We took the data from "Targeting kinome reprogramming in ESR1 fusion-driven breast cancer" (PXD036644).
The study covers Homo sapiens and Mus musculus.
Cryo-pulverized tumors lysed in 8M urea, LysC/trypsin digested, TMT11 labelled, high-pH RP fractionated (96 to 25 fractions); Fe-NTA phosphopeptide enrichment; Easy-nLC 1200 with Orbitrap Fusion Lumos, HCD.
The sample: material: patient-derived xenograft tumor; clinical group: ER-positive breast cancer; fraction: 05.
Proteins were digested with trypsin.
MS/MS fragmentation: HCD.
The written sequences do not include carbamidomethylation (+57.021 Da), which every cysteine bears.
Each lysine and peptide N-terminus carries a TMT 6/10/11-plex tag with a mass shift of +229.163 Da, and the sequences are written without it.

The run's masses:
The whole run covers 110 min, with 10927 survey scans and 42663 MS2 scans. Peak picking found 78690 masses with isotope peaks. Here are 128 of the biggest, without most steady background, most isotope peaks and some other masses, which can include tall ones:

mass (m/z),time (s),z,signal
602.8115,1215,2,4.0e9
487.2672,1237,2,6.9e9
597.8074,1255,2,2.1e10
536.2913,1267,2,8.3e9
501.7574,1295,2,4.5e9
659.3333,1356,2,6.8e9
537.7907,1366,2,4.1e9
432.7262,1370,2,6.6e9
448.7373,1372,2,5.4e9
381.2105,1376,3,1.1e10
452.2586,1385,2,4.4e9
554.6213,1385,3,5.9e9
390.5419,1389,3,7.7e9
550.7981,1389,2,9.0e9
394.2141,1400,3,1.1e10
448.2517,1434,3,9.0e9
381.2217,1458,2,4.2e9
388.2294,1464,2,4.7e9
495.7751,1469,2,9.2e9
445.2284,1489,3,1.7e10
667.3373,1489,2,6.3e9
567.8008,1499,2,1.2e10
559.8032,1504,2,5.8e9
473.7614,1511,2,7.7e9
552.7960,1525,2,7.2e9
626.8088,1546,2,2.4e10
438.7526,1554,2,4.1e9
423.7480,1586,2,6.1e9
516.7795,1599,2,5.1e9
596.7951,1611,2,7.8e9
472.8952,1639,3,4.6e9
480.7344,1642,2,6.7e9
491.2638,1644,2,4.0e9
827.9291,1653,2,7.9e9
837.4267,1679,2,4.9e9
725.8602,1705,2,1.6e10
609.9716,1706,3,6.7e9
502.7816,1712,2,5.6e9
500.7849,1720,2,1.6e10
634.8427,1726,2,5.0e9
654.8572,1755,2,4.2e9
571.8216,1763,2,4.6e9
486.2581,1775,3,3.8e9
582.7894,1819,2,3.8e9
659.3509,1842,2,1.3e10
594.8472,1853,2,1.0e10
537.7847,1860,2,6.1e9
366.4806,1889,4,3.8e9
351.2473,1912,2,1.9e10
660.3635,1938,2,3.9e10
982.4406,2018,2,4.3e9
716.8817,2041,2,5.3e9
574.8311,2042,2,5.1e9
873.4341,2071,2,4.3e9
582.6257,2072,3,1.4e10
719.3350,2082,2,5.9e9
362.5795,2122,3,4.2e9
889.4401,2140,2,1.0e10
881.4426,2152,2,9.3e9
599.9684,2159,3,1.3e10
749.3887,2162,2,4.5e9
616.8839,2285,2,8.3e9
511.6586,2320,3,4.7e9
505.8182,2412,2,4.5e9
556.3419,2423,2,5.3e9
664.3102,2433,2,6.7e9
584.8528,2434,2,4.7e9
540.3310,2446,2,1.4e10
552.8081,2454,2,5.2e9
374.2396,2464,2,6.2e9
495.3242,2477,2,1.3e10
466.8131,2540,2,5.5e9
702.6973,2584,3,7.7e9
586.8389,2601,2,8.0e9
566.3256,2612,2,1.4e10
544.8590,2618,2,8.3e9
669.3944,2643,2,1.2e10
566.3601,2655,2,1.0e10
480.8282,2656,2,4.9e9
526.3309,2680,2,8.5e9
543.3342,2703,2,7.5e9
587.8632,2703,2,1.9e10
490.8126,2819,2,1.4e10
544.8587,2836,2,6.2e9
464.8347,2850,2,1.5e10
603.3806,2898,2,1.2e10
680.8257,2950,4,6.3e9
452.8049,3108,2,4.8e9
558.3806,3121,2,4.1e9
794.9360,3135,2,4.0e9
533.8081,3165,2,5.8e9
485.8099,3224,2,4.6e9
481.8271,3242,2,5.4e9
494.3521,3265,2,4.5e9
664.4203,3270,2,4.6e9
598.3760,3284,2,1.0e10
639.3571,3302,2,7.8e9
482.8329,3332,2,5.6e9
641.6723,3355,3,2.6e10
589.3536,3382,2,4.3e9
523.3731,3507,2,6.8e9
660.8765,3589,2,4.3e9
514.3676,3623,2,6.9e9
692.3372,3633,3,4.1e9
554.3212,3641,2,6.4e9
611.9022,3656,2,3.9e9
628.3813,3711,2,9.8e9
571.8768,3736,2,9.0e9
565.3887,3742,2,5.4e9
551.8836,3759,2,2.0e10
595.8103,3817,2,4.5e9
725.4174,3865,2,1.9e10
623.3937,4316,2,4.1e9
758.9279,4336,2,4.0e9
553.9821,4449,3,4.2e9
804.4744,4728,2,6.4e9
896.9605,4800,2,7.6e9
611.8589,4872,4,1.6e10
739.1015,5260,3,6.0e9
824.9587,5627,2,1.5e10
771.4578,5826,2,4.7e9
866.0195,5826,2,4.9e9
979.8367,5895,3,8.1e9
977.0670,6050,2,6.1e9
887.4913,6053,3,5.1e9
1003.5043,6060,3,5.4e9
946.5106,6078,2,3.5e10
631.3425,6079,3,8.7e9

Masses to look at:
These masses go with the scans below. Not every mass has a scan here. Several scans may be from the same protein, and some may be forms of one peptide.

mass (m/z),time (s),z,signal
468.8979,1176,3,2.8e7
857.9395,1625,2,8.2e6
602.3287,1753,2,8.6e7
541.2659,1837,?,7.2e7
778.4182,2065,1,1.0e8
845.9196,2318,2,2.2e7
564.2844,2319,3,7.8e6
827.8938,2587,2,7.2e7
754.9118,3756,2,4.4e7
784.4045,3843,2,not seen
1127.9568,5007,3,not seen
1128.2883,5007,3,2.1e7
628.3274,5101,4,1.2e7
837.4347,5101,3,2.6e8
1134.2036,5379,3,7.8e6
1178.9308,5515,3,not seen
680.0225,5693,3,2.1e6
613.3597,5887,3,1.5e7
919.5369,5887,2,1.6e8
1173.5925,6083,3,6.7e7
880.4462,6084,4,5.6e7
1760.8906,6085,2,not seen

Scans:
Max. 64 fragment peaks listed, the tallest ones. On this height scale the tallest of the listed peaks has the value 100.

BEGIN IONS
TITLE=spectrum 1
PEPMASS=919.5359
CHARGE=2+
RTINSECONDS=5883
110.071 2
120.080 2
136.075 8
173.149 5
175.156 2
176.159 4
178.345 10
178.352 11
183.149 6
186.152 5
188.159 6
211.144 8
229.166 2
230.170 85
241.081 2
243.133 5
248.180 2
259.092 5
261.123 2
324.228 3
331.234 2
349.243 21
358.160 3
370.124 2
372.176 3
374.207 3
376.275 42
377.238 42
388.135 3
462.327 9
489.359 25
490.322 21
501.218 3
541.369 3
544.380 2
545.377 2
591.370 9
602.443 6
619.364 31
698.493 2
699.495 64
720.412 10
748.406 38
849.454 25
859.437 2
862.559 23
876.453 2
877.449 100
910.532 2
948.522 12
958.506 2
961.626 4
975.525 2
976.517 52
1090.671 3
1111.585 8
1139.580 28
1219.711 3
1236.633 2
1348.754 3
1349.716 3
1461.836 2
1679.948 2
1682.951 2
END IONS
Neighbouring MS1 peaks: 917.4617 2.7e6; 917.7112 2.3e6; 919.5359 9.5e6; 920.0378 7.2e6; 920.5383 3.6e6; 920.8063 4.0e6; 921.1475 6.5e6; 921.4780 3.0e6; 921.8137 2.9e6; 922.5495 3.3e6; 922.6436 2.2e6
Identified fragments: 376.275 is y1 +K; 489.359 is y2 +L; 602.443 is y3 +L; 699.495 is y4 +P; 862.559 is y5 +Y; 961.626 is y6 +V; 1090.671 is y7 +E; 1219.711 is y8 +E; 1348.754 is y9 +E; 1461.836 is y10 +L; 377.238 is b1 +F; 490.322 is b2 +L; 619.364 is b3 +E; 748.406 is b4 +E; 877.449 is b5 +E; 976.517 is b6 +V; 1139.580 is b7 +Y; 1236.633 is b8 +P; 1349.716 is b9 +L; 859.437 is b5-H2O; 958.506 is b6-H2O; 349.243 is a1; 462.327 is a2; 591.370 is a3; 720.412 is a4; 849.454 is a5; 948.522 is a6; 1111.585 is a7; 910.532 is parent-H2O 2+; 183.149 is int PL-CO; 211.144 is int PL; 241.081 is int EE-H2O; 243.133 is int LE; 259.092 is int EE; 261.123 is int YP; 324.228 is int PLL; 358.160 is int EEV; 370.124 is int EEE-H2O; 372.176 is int LEE; 374.207 is int YPL; 388.135 is int EEE; 501.218 is int LEEE; 120.080 is imm(F); 136.075 is imm(Y); 230.170 is tag ion
Hits:
1. FLEEEVYPLLK (prob. 0.99)

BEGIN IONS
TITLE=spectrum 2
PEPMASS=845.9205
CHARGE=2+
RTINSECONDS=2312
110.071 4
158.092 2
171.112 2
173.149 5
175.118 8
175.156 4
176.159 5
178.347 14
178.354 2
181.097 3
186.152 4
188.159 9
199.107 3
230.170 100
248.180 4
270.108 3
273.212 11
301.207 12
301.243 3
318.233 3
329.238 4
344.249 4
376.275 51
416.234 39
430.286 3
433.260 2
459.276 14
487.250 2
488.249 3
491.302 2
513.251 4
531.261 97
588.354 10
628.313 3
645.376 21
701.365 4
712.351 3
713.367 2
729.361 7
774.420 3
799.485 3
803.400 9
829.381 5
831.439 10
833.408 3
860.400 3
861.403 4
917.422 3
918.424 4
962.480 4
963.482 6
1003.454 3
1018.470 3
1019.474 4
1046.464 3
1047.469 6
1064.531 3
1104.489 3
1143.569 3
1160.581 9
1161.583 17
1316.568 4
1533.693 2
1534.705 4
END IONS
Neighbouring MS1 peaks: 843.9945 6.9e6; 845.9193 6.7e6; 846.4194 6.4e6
Identified fragments: 376.275 is y1 +K; 491.302 is y2 +D; 588.354 is y3 +P; 645.376 is y4 +G; 774.420 is y5 +E; 831.439 is y6 +G; 962.480 is y7 +M; 1160.581 is y9 +PT; 301.207 is b1 +A; 416.234 is b2 +D; 531.261 is b3 +D; 628.313 is b4 +P; 729.361 is b5 +T; 860.400 is b6 +M; 917.422 is b7 +G; 1046.464 is b8 +E; 513.251 is b3-H2O; 273.212 is a1; 701.365 is a5; 1018.470 is a8; 171.112 is int PT-CO; 181.097 is int PT-H2O; 199.107 is int PT; 270.108 is int GPD; 230.170 is tag ion
Hits:
1. ADDPTMGEGPDK (prob. 0.99)

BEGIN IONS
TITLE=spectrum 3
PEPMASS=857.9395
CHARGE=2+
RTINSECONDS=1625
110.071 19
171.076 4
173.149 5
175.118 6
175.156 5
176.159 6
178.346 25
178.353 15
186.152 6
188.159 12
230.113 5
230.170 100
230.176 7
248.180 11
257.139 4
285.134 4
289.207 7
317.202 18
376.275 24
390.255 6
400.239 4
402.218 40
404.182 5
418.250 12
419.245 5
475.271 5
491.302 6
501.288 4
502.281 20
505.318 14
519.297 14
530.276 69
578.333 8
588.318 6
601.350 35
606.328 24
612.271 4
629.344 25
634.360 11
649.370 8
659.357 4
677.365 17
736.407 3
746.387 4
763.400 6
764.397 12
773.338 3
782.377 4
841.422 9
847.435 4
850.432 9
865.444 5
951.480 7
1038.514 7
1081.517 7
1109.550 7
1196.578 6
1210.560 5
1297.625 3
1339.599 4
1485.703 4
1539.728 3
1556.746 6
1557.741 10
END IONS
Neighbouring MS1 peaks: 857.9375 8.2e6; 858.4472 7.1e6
Identified fragments: 376.275 is y1 +K; 505.318 is y2 +E; 634.360 is y3 +E; 763.400 is y4 +E; 850.432 is y5 +S; 951.480 is y6 +T; 1038.514 is y7 +S; 1109.550 is y8 +A; 1196.578 is y9 +S; 1297.625 is y10 +T; 317.202 is b1 +S; 418.250 is b2 +T; 519.297 is b3 +T; 606.328 is b4 +S; 677.365 is b5 +A; 764.397 is b6 +S; 865.444 is b7 +T; 1081.517 is b9 +SE; 1210.560 is b10 +E; 1339.599 is b11 +E; 400.239 is b2-H2O; 501.288 is b3-H2O; 588.318 is b4-H2O; 659.357 is b5-H2O; 746.387 is b6-H2O; 847.435 is b7-H2O; 289.207 is a1; 390.255 is a2; 491.302 is a3; 578.333 is a4; 649.370 is a5; 736.407 is a6; 230.170 is tag ion
Hits:
1. STTSASTSEEEK (prob. 0.99)

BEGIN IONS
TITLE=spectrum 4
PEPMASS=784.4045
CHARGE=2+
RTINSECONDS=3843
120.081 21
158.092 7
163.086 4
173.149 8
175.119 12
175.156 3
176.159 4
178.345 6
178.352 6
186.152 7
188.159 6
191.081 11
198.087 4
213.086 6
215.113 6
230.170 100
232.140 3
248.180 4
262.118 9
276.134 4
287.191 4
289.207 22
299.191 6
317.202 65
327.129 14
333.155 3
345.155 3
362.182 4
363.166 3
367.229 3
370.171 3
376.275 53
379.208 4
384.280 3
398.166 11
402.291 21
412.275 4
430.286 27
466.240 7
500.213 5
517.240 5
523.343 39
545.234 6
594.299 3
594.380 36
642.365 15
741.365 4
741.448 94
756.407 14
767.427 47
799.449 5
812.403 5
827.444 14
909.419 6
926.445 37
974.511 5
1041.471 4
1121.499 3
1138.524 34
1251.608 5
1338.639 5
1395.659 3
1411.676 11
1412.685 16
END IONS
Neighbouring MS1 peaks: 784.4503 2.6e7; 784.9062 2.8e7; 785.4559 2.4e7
Identified fragments: 175.119 is y1 +R; 232.140 is y2 +G; 379.208 is y3 +F; 466.240 is y4 +S; 594.299 is y5 +Q; 741.365 is y6 +F; 812.403 is y7 +A; 926.445 is y8 +N; 1041.471 is y9 +D; 1138.524 is y10 +P; 1251.608 is y11 +I; 317.202 is b1 +S; 430.286 is b2 +I; 642.365 is b4 +PD; 756.407 is b5 +N; 827.444 is b6 +A; 974.511 is b7 +F; 158.092 is y1-NH3; 215.113 is y2-NH3; 362.182 is y3-NH3; 909.419 is y8-NH3; 1121.499 is y10-NH3; 412.275 is b2-H2O; 289.207 is a1; 402.291 is a2; 799.449 is a6; 327.129 is int PDN; 333.155 is int NAF; 345.155 is int FQS-H2O; 363.166 is int FQS; 398.166 is int PDNA; 545.234 is int PDNAF; 120.081 is imm(F); 230.170 is tag ion
Hits:
1. SIPDNAFQSFGR (prob. 0.99)

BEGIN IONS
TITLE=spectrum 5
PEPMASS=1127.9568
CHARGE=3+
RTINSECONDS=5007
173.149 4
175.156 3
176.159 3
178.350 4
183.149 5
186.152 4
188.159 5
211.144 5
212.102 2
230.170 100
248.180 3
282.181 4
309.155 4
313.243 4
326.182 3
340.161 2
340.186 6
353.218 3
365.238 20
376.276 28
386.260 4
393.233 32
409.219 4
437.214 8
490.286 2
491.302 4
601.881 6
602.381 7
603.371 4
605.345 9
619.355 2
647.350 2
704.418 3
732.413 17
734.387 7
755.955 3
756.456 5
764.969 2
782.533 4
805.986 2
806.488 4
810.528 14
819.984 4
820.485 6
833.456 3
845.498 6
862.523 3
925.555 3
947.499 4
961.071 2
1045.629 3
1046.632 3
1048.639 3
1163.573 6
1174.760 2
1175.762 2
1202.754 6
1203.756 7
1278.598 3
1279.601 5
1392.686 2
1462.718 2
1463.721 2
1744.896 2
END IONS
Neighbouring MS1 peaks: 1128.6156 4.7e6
Identified fragments: 376.276 is y1 +K; 491.302 is y2 +D; 605.345 is y3 +N; 734.387 is y4 +E; 833.456 is y5 +V; 947.499 is y6 +N; 1163.573 is y8 +SE; 1278.598 is y9 +D; 1462.718 is y11 +AI; 393.233 is b1 +Y; 490.286 is b2 +P; 603.371 is b3 +L; 732.413 is b4 +E; 845.498 is b5 +I; 1202.754 is b6 +K; 601.881 is b6 2+; 755.955 is b9 2+ +PPN; 819.984 is b10 2+ +Q; 365.238 is a1; 704.418 is a4; 1174.760 is a6; 282.181 is int PLA; 309.155 is int PPN; 340.161 is int PNQ; 340.186 is int PLE; 353.218 is int PLAA; 437.214 is int PPNQ; 647.350 is int PPNQPL; 810.528 is int PLEIK; 230.170 is tag ion; 602.381 is b6 2+ iso1; 756.456 is b9 2+ iso1; 820.485 is b10 2+ iso1; 1175.762 is a6 iso1; 1203.756 is b6 iso1; 1279.601 is y9 iso1; 1463.721 is y11 iso1
Hits:
1. YPLEIKPPNQPLAAIDSENVENDK (prob. 0.99)

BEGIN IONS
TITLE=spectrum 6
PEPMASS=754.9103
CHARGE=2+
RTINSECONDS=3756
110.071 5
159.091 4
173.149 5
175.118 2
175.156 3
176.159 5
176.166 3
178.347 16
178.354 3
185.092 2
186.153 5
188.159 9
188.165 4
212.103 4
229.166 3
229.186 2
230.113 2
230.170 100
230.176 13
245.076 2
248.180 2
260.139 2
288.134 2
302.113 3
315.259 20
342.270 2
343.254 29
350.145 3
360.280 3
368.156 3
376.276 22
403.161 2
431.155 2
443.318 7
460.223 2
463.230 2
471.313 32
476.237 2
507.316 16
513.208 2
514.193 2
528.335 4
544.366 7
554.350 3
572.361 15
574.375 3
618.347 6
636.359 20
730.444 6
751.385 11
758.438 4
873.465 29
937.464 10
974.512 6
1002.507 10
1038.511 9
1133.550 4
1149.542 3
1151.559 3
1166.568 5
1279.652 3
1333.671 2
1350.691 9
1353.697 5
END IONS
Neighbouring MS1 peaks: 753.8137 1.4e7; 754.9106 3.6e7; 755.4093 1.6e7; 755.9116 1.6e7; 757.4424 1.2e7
Identified fragments: 376.276 is y1 +K; 507.316 is y2 +M; 636.359 is y3 +E; 751.385 is y4 +D; 937.464 is y5 +W; 1038.511 is y6 +T; 1166.568 is y7 +Q; 343.254 is b1 +L; 471.313 is b2 +Q; 572.361 is b3 +T; 758.438 is b4 +W; 873.465 is b5 +D; 1002.507 is b6 +E; 1133.550 is b7 +M; 618.347 is y3-H2O; 1149.542 is y7-NH3; 554.350 is b3-H2O; 315.259 is a1; 443.318 is a2; 544.366 is a3; 730.444 is a4; 974.512 is a6; 212.103 is int QT-H2O; 230.113 is int QT; 245.076 is int DE; 260.139 is int TW-CO; 288.134 is int TW; 302.113 is int WD; 403.161 is int TWD; 431.155 is int WDE; 159.091 is imm(W); 230.170 is tag ion
Hits:
1. LQTWDEMK (prob. 0.99)

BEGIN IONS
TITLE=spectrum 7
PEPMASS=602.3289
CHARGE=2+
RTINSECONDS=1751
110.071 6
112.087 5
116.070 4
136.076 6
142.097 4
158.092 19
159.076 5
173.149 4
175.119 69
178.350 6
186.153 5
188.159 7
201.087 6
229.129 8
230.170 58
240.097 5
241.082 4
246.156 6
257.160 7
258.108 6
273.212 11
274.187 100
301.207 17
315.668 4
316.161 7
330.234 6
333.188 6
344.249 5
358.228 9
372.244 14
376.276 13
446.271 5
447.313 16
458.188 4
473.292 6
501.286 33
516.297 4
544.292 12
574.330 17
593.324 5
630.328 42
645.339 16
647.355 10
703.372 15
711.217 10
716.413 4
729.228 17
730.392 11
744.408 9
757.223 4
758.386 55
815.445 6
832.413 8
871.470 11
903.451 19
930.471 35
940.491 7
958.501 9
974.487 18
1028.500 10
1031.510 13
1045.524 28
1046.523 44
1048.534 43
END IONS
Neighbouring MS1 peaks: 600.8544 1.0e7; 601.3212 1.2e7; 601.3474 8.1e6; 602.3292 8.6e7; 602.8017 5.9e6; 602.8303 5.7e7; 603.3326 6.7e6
Identified fragments: 175.119 is y1 +R; 246.156 is y2 +A; 333.188 is y3 +S; 446.271 is y4 +L; 574.330 is y5 +Q; 703.372 is y6 +E; 832.413 is y7 +E; 903.451 is y8 +A; 301.207 is b1 +A; 372.244 is b2 +A; 501.286 is b3 +E; 630.328 is b4 +E; 758.386 is b5 +Q; 871.470 is b6 +L; 958.501 is b7 +S; 158.092 is y1-NH3; 229.129 is y2-NH3; 316.161 is y3-NH3; 940.491 is b7-H2O; 273.212 is a1; 344.249 is a2; 473.292 is a3; 730.392 is a5; 593.324 is parent-H2O 2+; 159.076 is int SA; 201.087 is int AE; 240.097 is int EQ-H2O; 258.108 is int EQ; 458.188 is int AEEQ; 112.087 is imm(R-NH3); 230.170 is tag ion
Hits:
1. AAEEQLSAR (prob. 0.99)

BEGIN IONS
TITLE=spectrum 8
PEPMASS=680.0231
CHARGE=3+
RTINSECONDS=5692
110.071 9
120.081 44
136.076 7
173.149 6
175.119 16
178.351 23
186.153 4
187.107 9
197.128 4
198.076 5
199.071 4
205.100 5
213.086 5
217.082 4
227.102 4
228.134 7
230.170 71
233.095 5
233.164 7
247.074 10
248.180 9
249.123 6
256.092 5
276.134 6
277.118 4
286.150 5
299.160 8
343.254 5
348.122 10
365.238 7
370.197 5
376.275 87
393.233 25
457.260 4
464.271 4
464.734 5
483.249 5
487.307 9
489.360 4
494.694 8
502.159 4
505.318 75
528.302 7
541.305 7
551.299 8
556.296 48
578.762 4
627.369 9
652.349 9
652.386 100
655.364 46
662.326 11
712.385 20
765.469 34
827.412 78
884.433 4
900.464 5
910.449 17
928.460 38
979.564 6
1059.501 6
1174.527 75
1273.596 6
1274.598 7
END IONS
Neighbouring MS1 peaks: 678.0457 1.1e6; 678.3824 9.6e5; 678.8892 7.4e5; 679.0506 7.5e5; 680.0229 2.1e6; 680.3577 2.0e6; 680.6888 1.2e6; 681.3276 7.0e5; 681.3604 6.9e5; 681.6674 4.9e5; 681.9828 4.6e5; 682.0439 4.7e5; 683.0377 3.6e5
Identified fragments: 376.275 is y1 +K; 505.318 is y2 +E; 652.386 is y3 +F; 765.469 is y4 +L; 979.564 is y6 +DV; 393.233 is b1 +Y; 556.296 is b2 +Y; 655.364 is b3 +V; 712.385 is b4 +G; 827.412 is b5 +D; 928.460 is b6 +T; 1059.501 is b7 +M; 1174.527 is b8 +D; 1273.596 is b9 +V; 487.307 is y2-H2O; 910.449 is b6-H2O; 365.238 is a1; 528.302 is a2; 627.369 is a3; 900.464 is a6; 199.071 is int DT-H2O; 205.100 is int TM-CO; 217.082 is int DT; 233.095 is int TM; 247.074 is int MD; 249.123 is int FE-CO; 277.118 is int FE; 348.122 is int DTM; 120.081 is imm(F); 136.076 is imm(Y); 230.170 is tag ion; 1274.598 is b9 iso1
Hits:
1. YYVGDTMDVLFEK (prob. 0.99)

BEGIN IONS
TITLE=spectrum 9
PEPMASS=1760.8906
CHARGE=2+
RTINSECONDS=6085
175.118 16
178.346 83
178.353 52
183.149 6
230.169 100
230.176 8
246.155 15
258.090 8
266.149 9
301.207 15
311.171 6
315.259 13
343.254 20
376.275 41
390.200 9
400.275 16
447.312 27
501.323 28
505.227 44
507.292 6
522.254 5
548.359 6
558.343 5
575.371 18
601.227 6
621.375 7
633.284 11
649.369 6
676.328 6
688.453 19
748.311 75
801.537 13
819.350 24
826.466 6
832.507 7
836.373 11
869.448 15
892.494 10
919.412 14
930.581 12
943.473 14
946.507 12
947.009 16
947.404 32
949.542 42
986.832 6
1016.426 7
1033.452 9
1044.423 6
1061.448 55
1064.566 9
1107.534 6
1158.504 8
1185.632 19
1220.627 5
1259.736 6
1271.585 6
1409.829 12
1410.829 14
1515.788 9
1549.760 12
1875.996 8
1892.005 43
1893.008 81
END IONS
Identified fragments: 376.275 is y1 +K; 447.312 is y2 +A; 575.371 is y3 +Q; 688.453 is y4 +L; 801.537 is y5 +L; 930.581 is y6 +E; 1259.736 is y9 +ETV; 390.200 is b1 +C; 505.227 is b2 +D; 633.284 is b3 +Q; 748.311 is b4 +D; 819.350 is b5 +A; 947.404 is b6 +Q; 1061.448 is b7 +N; 1158.504 is b8 +P; 1271.585 is b9 +L; 558.343 is y3-NH3; 1044.423 is b7-NH3; 919.412 is a6; 1033.452 is a7; 230.169 is tag ion
Hits:
1. CDQDAQNPLSAGLQGACLMETVELLQAK via the M+2 peak (prob. 0.98)

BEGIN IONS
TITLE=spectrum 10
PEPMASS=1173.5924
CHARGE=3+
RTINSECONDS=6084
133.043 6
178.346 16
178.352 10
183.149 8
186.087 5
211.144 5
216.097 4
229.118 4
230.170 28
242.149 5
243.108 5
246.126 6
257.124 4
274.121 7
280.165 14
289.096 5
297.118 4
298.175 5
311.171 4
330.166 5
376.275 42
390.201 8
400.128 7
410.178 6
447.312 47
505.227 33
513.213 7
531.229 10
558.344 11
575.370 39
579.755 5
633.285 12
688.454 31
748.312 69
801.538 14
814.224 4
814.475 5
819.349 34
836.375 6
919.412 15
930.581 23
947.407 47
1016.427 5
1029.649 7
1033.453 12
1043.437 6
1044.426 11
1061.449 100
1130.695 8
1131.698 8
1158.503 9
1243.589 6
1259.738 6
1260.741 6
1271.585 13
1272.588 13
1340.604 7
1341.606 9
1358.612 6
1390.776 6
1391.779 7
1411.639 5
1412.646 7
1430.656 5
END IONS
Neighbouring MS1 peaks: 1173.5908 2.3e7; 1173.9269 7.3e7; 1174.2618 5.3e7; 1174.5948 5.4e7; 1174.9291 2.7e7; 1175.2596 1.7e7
Identified fragments: 376.275 is y1 +K; 447.312 is y2 +A; 575.370 is y3 +Q; 688.454 is y4 +L; 801.538 is y5 +L; 930.581 is y6 +E; 1029.649 is y7 +V; 1130.695 is y8 +T; 1259.738 is y9 +E; 1390.776 is y10 +M; 390.201 is b1 +C; 505.227 is b2 +D; 633.285 is b3 +Q; 748.312 is b4 +D; 819.349 is b5 +A; 947.407 is b6 +Q; 1061.449 is b7 +N; 1158.503 is b8 +P; 1271.585 is b9 +L; 1358.612 is b10 +S; 558.344 is y3-NH3; 1043.437 is b7-H2O; 1044.426 is b7-NH3; 1340.604 is b10-H2O; 1411.639 is b11-H2O; 919.412 is a6; 1033.453 is a7; 1243.589 is a9; 183.149 is int PL-CO; 186.087 is int QG; 211.144 is int PL; 216.097 is int SAG; 229.118 is int VE; 242.149 is int LQ; 243.108 is int QN; 246.126 is int CL-CO; 257.124 is int QGA; 274.121 is int CL; 280.165 is int PLS-H2O; 289.096 is int GAC; 298.175 is int PLS; 330.166 is int ETV; 133.043 is imm(C(cam)); 230.170 is tag ion; 1131.698 is y8 iso1; 1260.741 is y9 iso1; 1272.588 is b9 iso1; 1341.606 is b10-H2O iso1; 1391.779 is y10 iso1; 1412.646 is b11-H2O iso1
Hits:
1. CDQDAQNPLSAGLQGACLMETVELLQAK (prob. 0.99)

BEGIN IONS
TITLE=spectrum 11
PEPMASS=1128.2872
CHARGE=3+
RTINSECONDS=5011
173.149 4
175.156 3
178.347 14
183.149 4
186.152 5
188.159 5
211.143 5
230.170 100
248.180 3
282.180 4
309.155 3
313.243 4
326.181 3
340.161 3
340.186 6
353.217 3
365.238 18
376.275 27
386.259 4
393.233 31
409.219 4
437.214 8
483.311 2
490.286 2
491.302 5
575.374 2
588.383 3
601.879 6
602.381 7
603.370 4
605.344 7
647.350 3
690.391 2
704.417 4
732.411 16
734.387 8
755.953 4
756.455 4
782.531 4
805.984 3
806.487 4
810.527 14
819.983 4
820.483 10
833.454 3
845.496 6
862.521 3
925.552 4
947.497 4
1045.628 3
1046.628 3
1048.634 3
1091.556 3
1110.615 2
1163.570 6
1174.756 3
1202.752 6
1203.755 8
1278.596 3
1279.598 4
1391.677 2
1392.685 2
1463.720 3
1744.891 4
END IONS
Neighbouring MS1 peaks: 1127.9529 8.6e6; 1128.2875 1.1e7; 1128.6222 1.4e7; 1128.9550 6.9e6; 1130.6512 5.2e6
Identified fragments: 376.275 is y1 +K; 491.302 is y2 +D; 605.344 is y3 +N; 734.387 is y4 +E; 833.454 is y5 +V; 947.497 is y6 +N; 1163.570 is y8 +SE; 1278.596 is y9 +D; 1391.677 is y10 +I; 393.233 is b1 +Y; 490.286 is b2 +P; 603.370 is b3 +L; 732.411 is b4 +E; 845.496 is b5 +I; 1202.752 is b6 +K; 601.879 is b6 2+; 755.953 is b9 2+ +PPN; 819.983 is b10 2+ +Q; 365.238 is a1; 575.374 is a3; 704.417 is a4; 1174.756 is a6; 282.180 is int PLA; 309.155 is int PPN; 340.161 is int PNQ; 340.186 is int PLE; 353.217 is int PLAA; 437.214 is int PPNQ; 647.350 is int PPNQPL; 810.527 is int PLEIK; 230.170 is tag ion; 602.381 is b6 2+ iso1; 756.455 is b9 2+ iso1; 820.483 is b10 2+ iso1; 1203.755 is b6 iso1; 1279.598 is y9 iso1; 1392.685 is y10 iso1
Hits:
1. YPLEIKPPNQPLAAIDSENVENDK via the M+1 peak (prob. 0.85)

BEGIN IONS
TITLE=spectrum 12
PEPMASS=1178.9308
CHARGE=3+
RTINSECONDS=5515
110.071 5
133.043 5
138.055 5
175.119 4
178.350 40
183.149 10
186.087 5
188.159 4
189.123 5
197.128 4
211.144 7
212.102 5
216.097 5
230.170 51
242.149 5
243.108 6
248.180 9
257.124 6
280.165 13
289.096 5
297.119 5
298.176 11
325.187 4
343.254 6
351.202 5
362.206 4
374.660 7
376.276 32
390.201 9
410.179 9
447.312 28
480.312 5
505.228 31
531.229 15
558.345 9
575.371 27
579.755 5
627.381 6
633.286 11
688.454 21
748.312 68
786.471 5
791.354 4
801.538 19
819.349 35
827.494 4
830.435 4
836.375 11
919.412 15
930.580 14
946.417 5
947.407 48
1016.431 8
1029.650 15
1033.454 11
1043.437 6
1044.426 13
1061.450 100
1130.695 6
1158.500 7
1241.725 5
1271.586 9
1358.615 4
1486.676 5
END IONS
Against scan 10, the neutral mass is about 16.02 Da heavier. Shared peaks include scan 10's y1, y2, y3, y4, y5, y6, y7 and y8.
Identified fragments: 376.276 is y1 +K; 447.312 is y2 +A; 575.371 is y3 +Q; 688.454 is y4 +L; 801.538 is y5 +L; 930.580 is y6 +E; 1029.650 is y7 +V; 1130.695 is y8 +T; 390.201 is b1 +C; 505.228 is b2 +D; 633.286 is b3 +Q; 748.312 is b4 +D; 819.349 is b5 +A; 947.407 is b6 +Q; 1061.450 is b7 +N; 1158.500 is b8 +P; 1271.586 is b9 +L; 1358.615 is b10 +S; 1486.676 is b12 +AG; 558.345 is y3-NH3; 1241.725 is y9-H2O; 1043.437 is b7-H2O; 1044.426 is b7-NH3; 362.206 is a1; 791.354 is a5; 919.412 is a6; 1033.454 is a7; 183.149 is int PL-CO; 186.087 is int QG; 211.144 is int PL; 212.102 is int NP; 216.097 is int SAG; 242.149 is int LQ; 243.108 is int QN; 257.124 is int QGA; 280.165 is int PLS-H2O; 289.096 is int GAC; 298.176 is int PLS; 325.187 is int NPL; 133.043 is imm(C(cam)); 230.170 is tag ion
Hits:
1. CDQDAQNPLSAGLQGACLM(ox)ETVELLQAK (prob. 0.90)

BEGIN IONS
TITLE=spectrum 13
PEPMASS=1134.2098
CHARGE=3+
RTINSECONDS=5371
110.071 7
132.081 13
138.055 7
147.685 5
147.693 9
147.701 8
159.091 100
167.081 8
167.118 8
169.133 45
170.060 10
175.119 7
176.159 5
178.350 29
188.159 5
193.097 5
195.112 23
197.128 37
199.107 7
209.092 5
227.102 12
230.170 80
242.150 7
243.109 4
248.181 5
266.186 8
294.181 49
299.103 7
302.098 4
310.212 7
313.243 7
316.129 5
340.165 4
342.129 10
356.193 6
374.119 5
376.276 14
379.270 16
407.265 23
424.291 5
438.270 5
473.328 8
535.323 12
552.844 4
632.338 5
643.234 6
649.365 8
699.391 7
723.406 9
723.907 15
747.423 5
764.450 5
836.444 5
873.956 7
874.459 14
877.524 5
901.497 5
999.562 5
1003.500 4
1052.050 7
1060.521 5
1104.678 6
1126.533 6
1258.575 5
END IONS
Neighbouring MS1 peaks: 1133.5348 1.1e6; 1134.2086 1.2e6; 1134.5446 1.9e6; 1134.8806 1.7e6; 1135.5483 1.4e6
Identified fragments: -
Hits: no peptide assigned

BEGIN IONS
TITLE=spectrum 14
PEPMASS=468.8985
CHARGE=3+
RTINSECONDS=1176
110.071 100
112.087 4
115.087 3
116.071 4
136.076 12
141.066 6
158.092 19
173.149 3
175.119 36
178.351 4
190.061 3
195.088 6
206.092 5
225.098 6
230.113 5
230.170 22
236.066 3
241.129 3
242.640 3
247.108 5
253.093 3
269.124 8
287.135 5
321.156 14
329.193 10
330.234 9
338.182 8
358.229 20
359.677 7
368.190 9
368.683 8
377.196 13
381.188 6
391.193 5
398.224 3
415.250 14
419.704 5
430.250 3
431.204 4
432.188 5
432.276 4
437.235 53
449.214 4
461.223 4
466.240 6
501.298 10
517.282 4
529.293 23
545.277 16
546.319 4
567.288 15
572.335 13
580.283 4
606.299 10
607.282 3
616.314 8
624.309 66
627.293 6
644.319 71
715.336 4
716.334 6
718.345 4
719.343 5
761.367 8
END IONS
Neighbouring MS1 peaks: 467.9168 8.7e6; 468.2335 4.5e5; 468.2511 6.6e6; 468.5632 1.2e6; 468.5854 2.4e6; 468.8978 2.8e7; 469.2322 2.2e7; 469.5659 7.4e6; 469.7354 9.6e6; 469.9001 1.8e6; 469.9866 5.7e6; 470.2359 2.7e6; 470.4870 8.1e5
Identified fragments: 175.119 is y1 +R; 338.182 is y2 +Y; 466.240 is y3 +Q; 567.288 is y4 +T; 624.309 is y5 +G; 761.367 is y6 +H; 381.188 is y6 2+; 358.229 is b1 +Q; 415.250 is b2 +G; 529.293 is b3 +N; 644.319 is b4 +D; 391.193 is b5 2+ +H; 419.704 is b6 2+ +G; 158.092 is y1-NH3; 321.156 is y2-NH3; 449.214 is y3-NH3; 606.299 is y5-H2O; 607.282 is y5-NH3; 398.224 is b2-NH3; 627.293 is b4-NH3; 461.223 is b7-H2O 2+; 330.234 is a1; 501.298 is a3; 195.088 is int HG; 225.098 is int DH-CO; 230.113 is int TQ; 253.093 is int DH; 269.124 is int GTQ-H2O; 287.135 is int GTQ; 110.071 is imm(H); 112.087 is imm(R-NH3); 136.076 is imm(Y); 230.170 is tag ion
Hits:
1. QGNDHGTQYR (prob. 0.99)

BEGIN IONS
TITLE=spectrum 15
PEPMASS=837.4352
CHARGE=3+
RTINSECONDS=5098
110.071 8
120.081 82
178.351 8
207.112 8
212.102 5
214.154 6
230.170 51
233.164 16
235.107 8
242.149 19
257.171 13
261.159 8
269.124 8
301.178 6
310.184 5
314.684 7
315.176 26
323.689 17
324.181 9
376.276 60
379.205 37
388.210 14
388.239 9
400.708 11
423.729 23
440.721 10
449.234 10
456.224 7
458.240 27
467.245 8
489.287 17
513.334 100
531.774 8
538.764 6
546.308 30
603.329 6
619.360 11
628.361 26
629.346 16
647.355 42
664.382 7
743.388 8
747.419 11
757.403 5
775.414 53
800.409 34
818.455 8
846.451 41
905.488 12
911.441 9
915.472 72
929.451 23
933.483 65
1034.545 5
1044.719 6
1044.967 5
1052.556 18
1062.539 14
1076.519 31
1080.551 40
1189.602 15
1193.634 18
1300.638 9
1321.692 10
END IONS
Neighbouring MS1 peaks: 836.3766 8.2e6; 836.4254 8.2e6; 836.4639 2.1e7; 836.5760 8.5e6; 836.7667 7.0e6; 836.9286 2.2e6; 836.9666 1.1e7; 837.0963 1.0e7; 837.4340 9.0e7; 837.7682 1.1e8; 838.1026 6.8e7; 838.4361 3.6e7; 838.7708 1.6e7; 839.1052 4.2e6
Identified fragments: 376.276 is y1 +K; 513.334 is y2 +H; 257.171 is y2 2+; 628.361 is y3 +D; 314.684 is y3 2+; 743.388 is y4 +D; 800.409 is y5 +G; 400.708 is y5 2+; 929.451 is y6 +E; 1076.519 is y7 +F; 538.764 is y7 2+; 1189.602 is y8 +L; 388.239 is b2 +GT; 489.287 is b3 +T; 546.308 is b4 +G; 647.355 is b5 +T; 775.414 is b6 +Q; 846.451 is b7 +A; 933.483 is b8 +S; 1080.551 is b9 +F; 1193.634 is b10 +L; 1321.692 is b11 +Q; 911.441 is y6-H2O; 456.224 is y6-H2O 2+; 1300.638 is y9-NH3; 629.346 is b5-H2O; 757.403 is b6-H2O; 915.472 is b8-H2O; 1062.539 is b9-H2O; 619.360 is a5; 747.419 is a6; 818.455 is a7; 905.488 is a8; 1052.556 is a9; 207.112 is int SF-CO; 214.154 is int LQ-CO; 233.164 is int FL-CO; 235.107 is int SF; 242.149 is int LQ; 261.159 is int FL; 110.071 is imm(H); 120.081 is imm(F); 230.170 is tag ion
Hits:
1. GTTGTQASFLQLFEGDDHK (prob. 0.99)

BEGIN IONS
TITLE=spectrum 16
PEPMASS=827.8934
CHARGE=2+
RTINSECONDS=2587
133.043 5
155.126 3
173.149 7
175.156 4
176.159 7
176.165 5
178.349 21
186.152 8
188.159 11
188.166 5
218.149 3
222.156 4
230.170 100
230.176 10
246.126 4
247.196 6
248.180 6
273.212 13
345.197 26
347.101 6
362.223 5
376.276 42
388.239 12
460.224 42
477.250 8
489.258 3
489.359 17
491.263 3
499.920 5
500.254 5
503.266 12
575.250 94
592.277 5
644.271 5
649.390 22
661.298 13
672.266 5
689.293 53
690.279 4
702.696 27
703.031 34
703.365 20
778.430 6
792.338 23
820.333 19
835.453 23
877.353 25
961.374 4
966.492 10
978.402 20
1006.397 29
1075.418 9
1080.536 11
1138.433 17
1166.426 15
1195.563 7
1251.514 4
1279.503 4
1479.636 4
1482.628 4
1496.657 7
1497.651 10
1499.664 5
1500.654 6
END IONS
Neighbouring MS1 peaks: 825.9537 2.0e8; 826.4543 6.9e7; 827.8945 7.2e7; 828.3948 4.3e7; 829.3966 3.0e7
Identified fragments: 376.276 is y1 +K; 489.359 is y2 +L; 649.390 is y3 +C; 778.430 is y4 +E; 835.453 is y5 +G; 966.492 is y6 +M; 1080.536 is y7 +N; 1195.563 is y8 +D; 345.197 is b1 +D; 460.224 is b2 +D; 575.250 is b3 +D; 689.293 is b4 +N; 820.333 is b5 +M; 877.353 is b6 +G; 1006.397 is b7 +E; 1166.426 is b8 +C; 1279.503 is b9 +L; 672.266 is b4-NH3; 661.298 is a4; 792.338 is a5; 978.402 is a7; 1138.433 is a8; 1251.514 is a9; 347.101 is int GEC; 133.043 is imm(C(cam)); 230.170 is tag ion
Hits:
1. DDDNMGECLK (prob. 0.99)

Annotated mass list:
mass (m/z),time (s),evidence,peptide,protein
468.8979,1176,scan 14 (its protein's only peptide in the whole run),QGNDHGTQYR,MSRA (rests on one peptide)
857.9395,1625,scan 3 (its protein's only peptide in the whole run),STTSASTSEEEK,NKAP (rests on one peptide)
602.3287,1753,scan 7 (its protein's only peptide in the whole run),AAEEQLSAR,HAUS1 (rests on one peptide)
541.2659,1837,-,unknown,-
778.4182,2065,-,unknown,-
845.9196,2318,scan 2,ADDPTMGEGPDK,STXBP1
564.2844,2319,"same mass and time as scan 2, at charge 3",ADDPTMGEGPDK,STXBP1
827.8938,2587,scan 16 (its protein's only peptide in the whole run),DDDNMGECLK,Irgm1 (rests on one peptide)
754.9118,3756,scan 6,LQTWDEMK,Rigi
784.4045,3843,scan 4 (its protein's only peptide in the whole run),SIPDNAFQSFGR,CHAD (rests on one peptide)
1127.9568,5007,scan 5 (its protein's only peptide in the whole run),YPLEIKPPNQPLAAIDSENVENDK,RABGEF1 (rests on one peptide)
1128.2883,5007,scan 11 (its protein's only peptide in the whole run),YPLEIKPPNQPLAAIDSENVENDK via the M+1 peak,RABGEF1 (rests on one peptide)
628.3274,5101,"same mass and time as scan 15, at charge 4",GTTGTQASFLQLFEGDDHK,ADSL
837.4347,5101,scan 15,GTTGTQASFLQLFEGDDHK,ADSL
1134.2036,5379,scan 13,unknown,-
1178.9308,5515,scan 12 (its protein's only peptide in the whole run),CDQDAQNPLSAGLQGACLM(ox)ETVELLQAK,Dctn2 (rests on one peptide)
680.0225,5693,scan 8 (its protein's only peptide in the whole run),YYVGDTMDVLFEK,HAAO (rests on one peptide)
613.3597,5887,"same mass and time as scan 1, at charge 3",FLEEEVYPLLK,ADSL
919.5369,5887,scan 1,FLEEEVYPLLK,ADSL
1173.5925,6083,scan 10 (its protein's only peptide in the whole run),CDQDAQNPLSAGLQGACLMETVELLQAK,Dctn2 (rests on one peptide)
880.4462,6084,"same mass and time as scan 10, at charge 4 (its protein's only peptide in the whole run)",CDQDAQNPLSAGLQGACLMETVELLQAK,Dctn2 (rests on one peptide)
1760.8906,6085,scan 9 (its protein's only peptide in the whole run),CDQDAQNPLSAGLQGACLMETVELLQAK via the M+2 peak,Dctn2 (rests on one peptide)

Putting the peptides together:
- Scans 1 and 15: 2 peptides of Adenylosuccinate lyase (ADSL, P30566). These scans cover residues 200-218 and 460-470 of its 484 residues.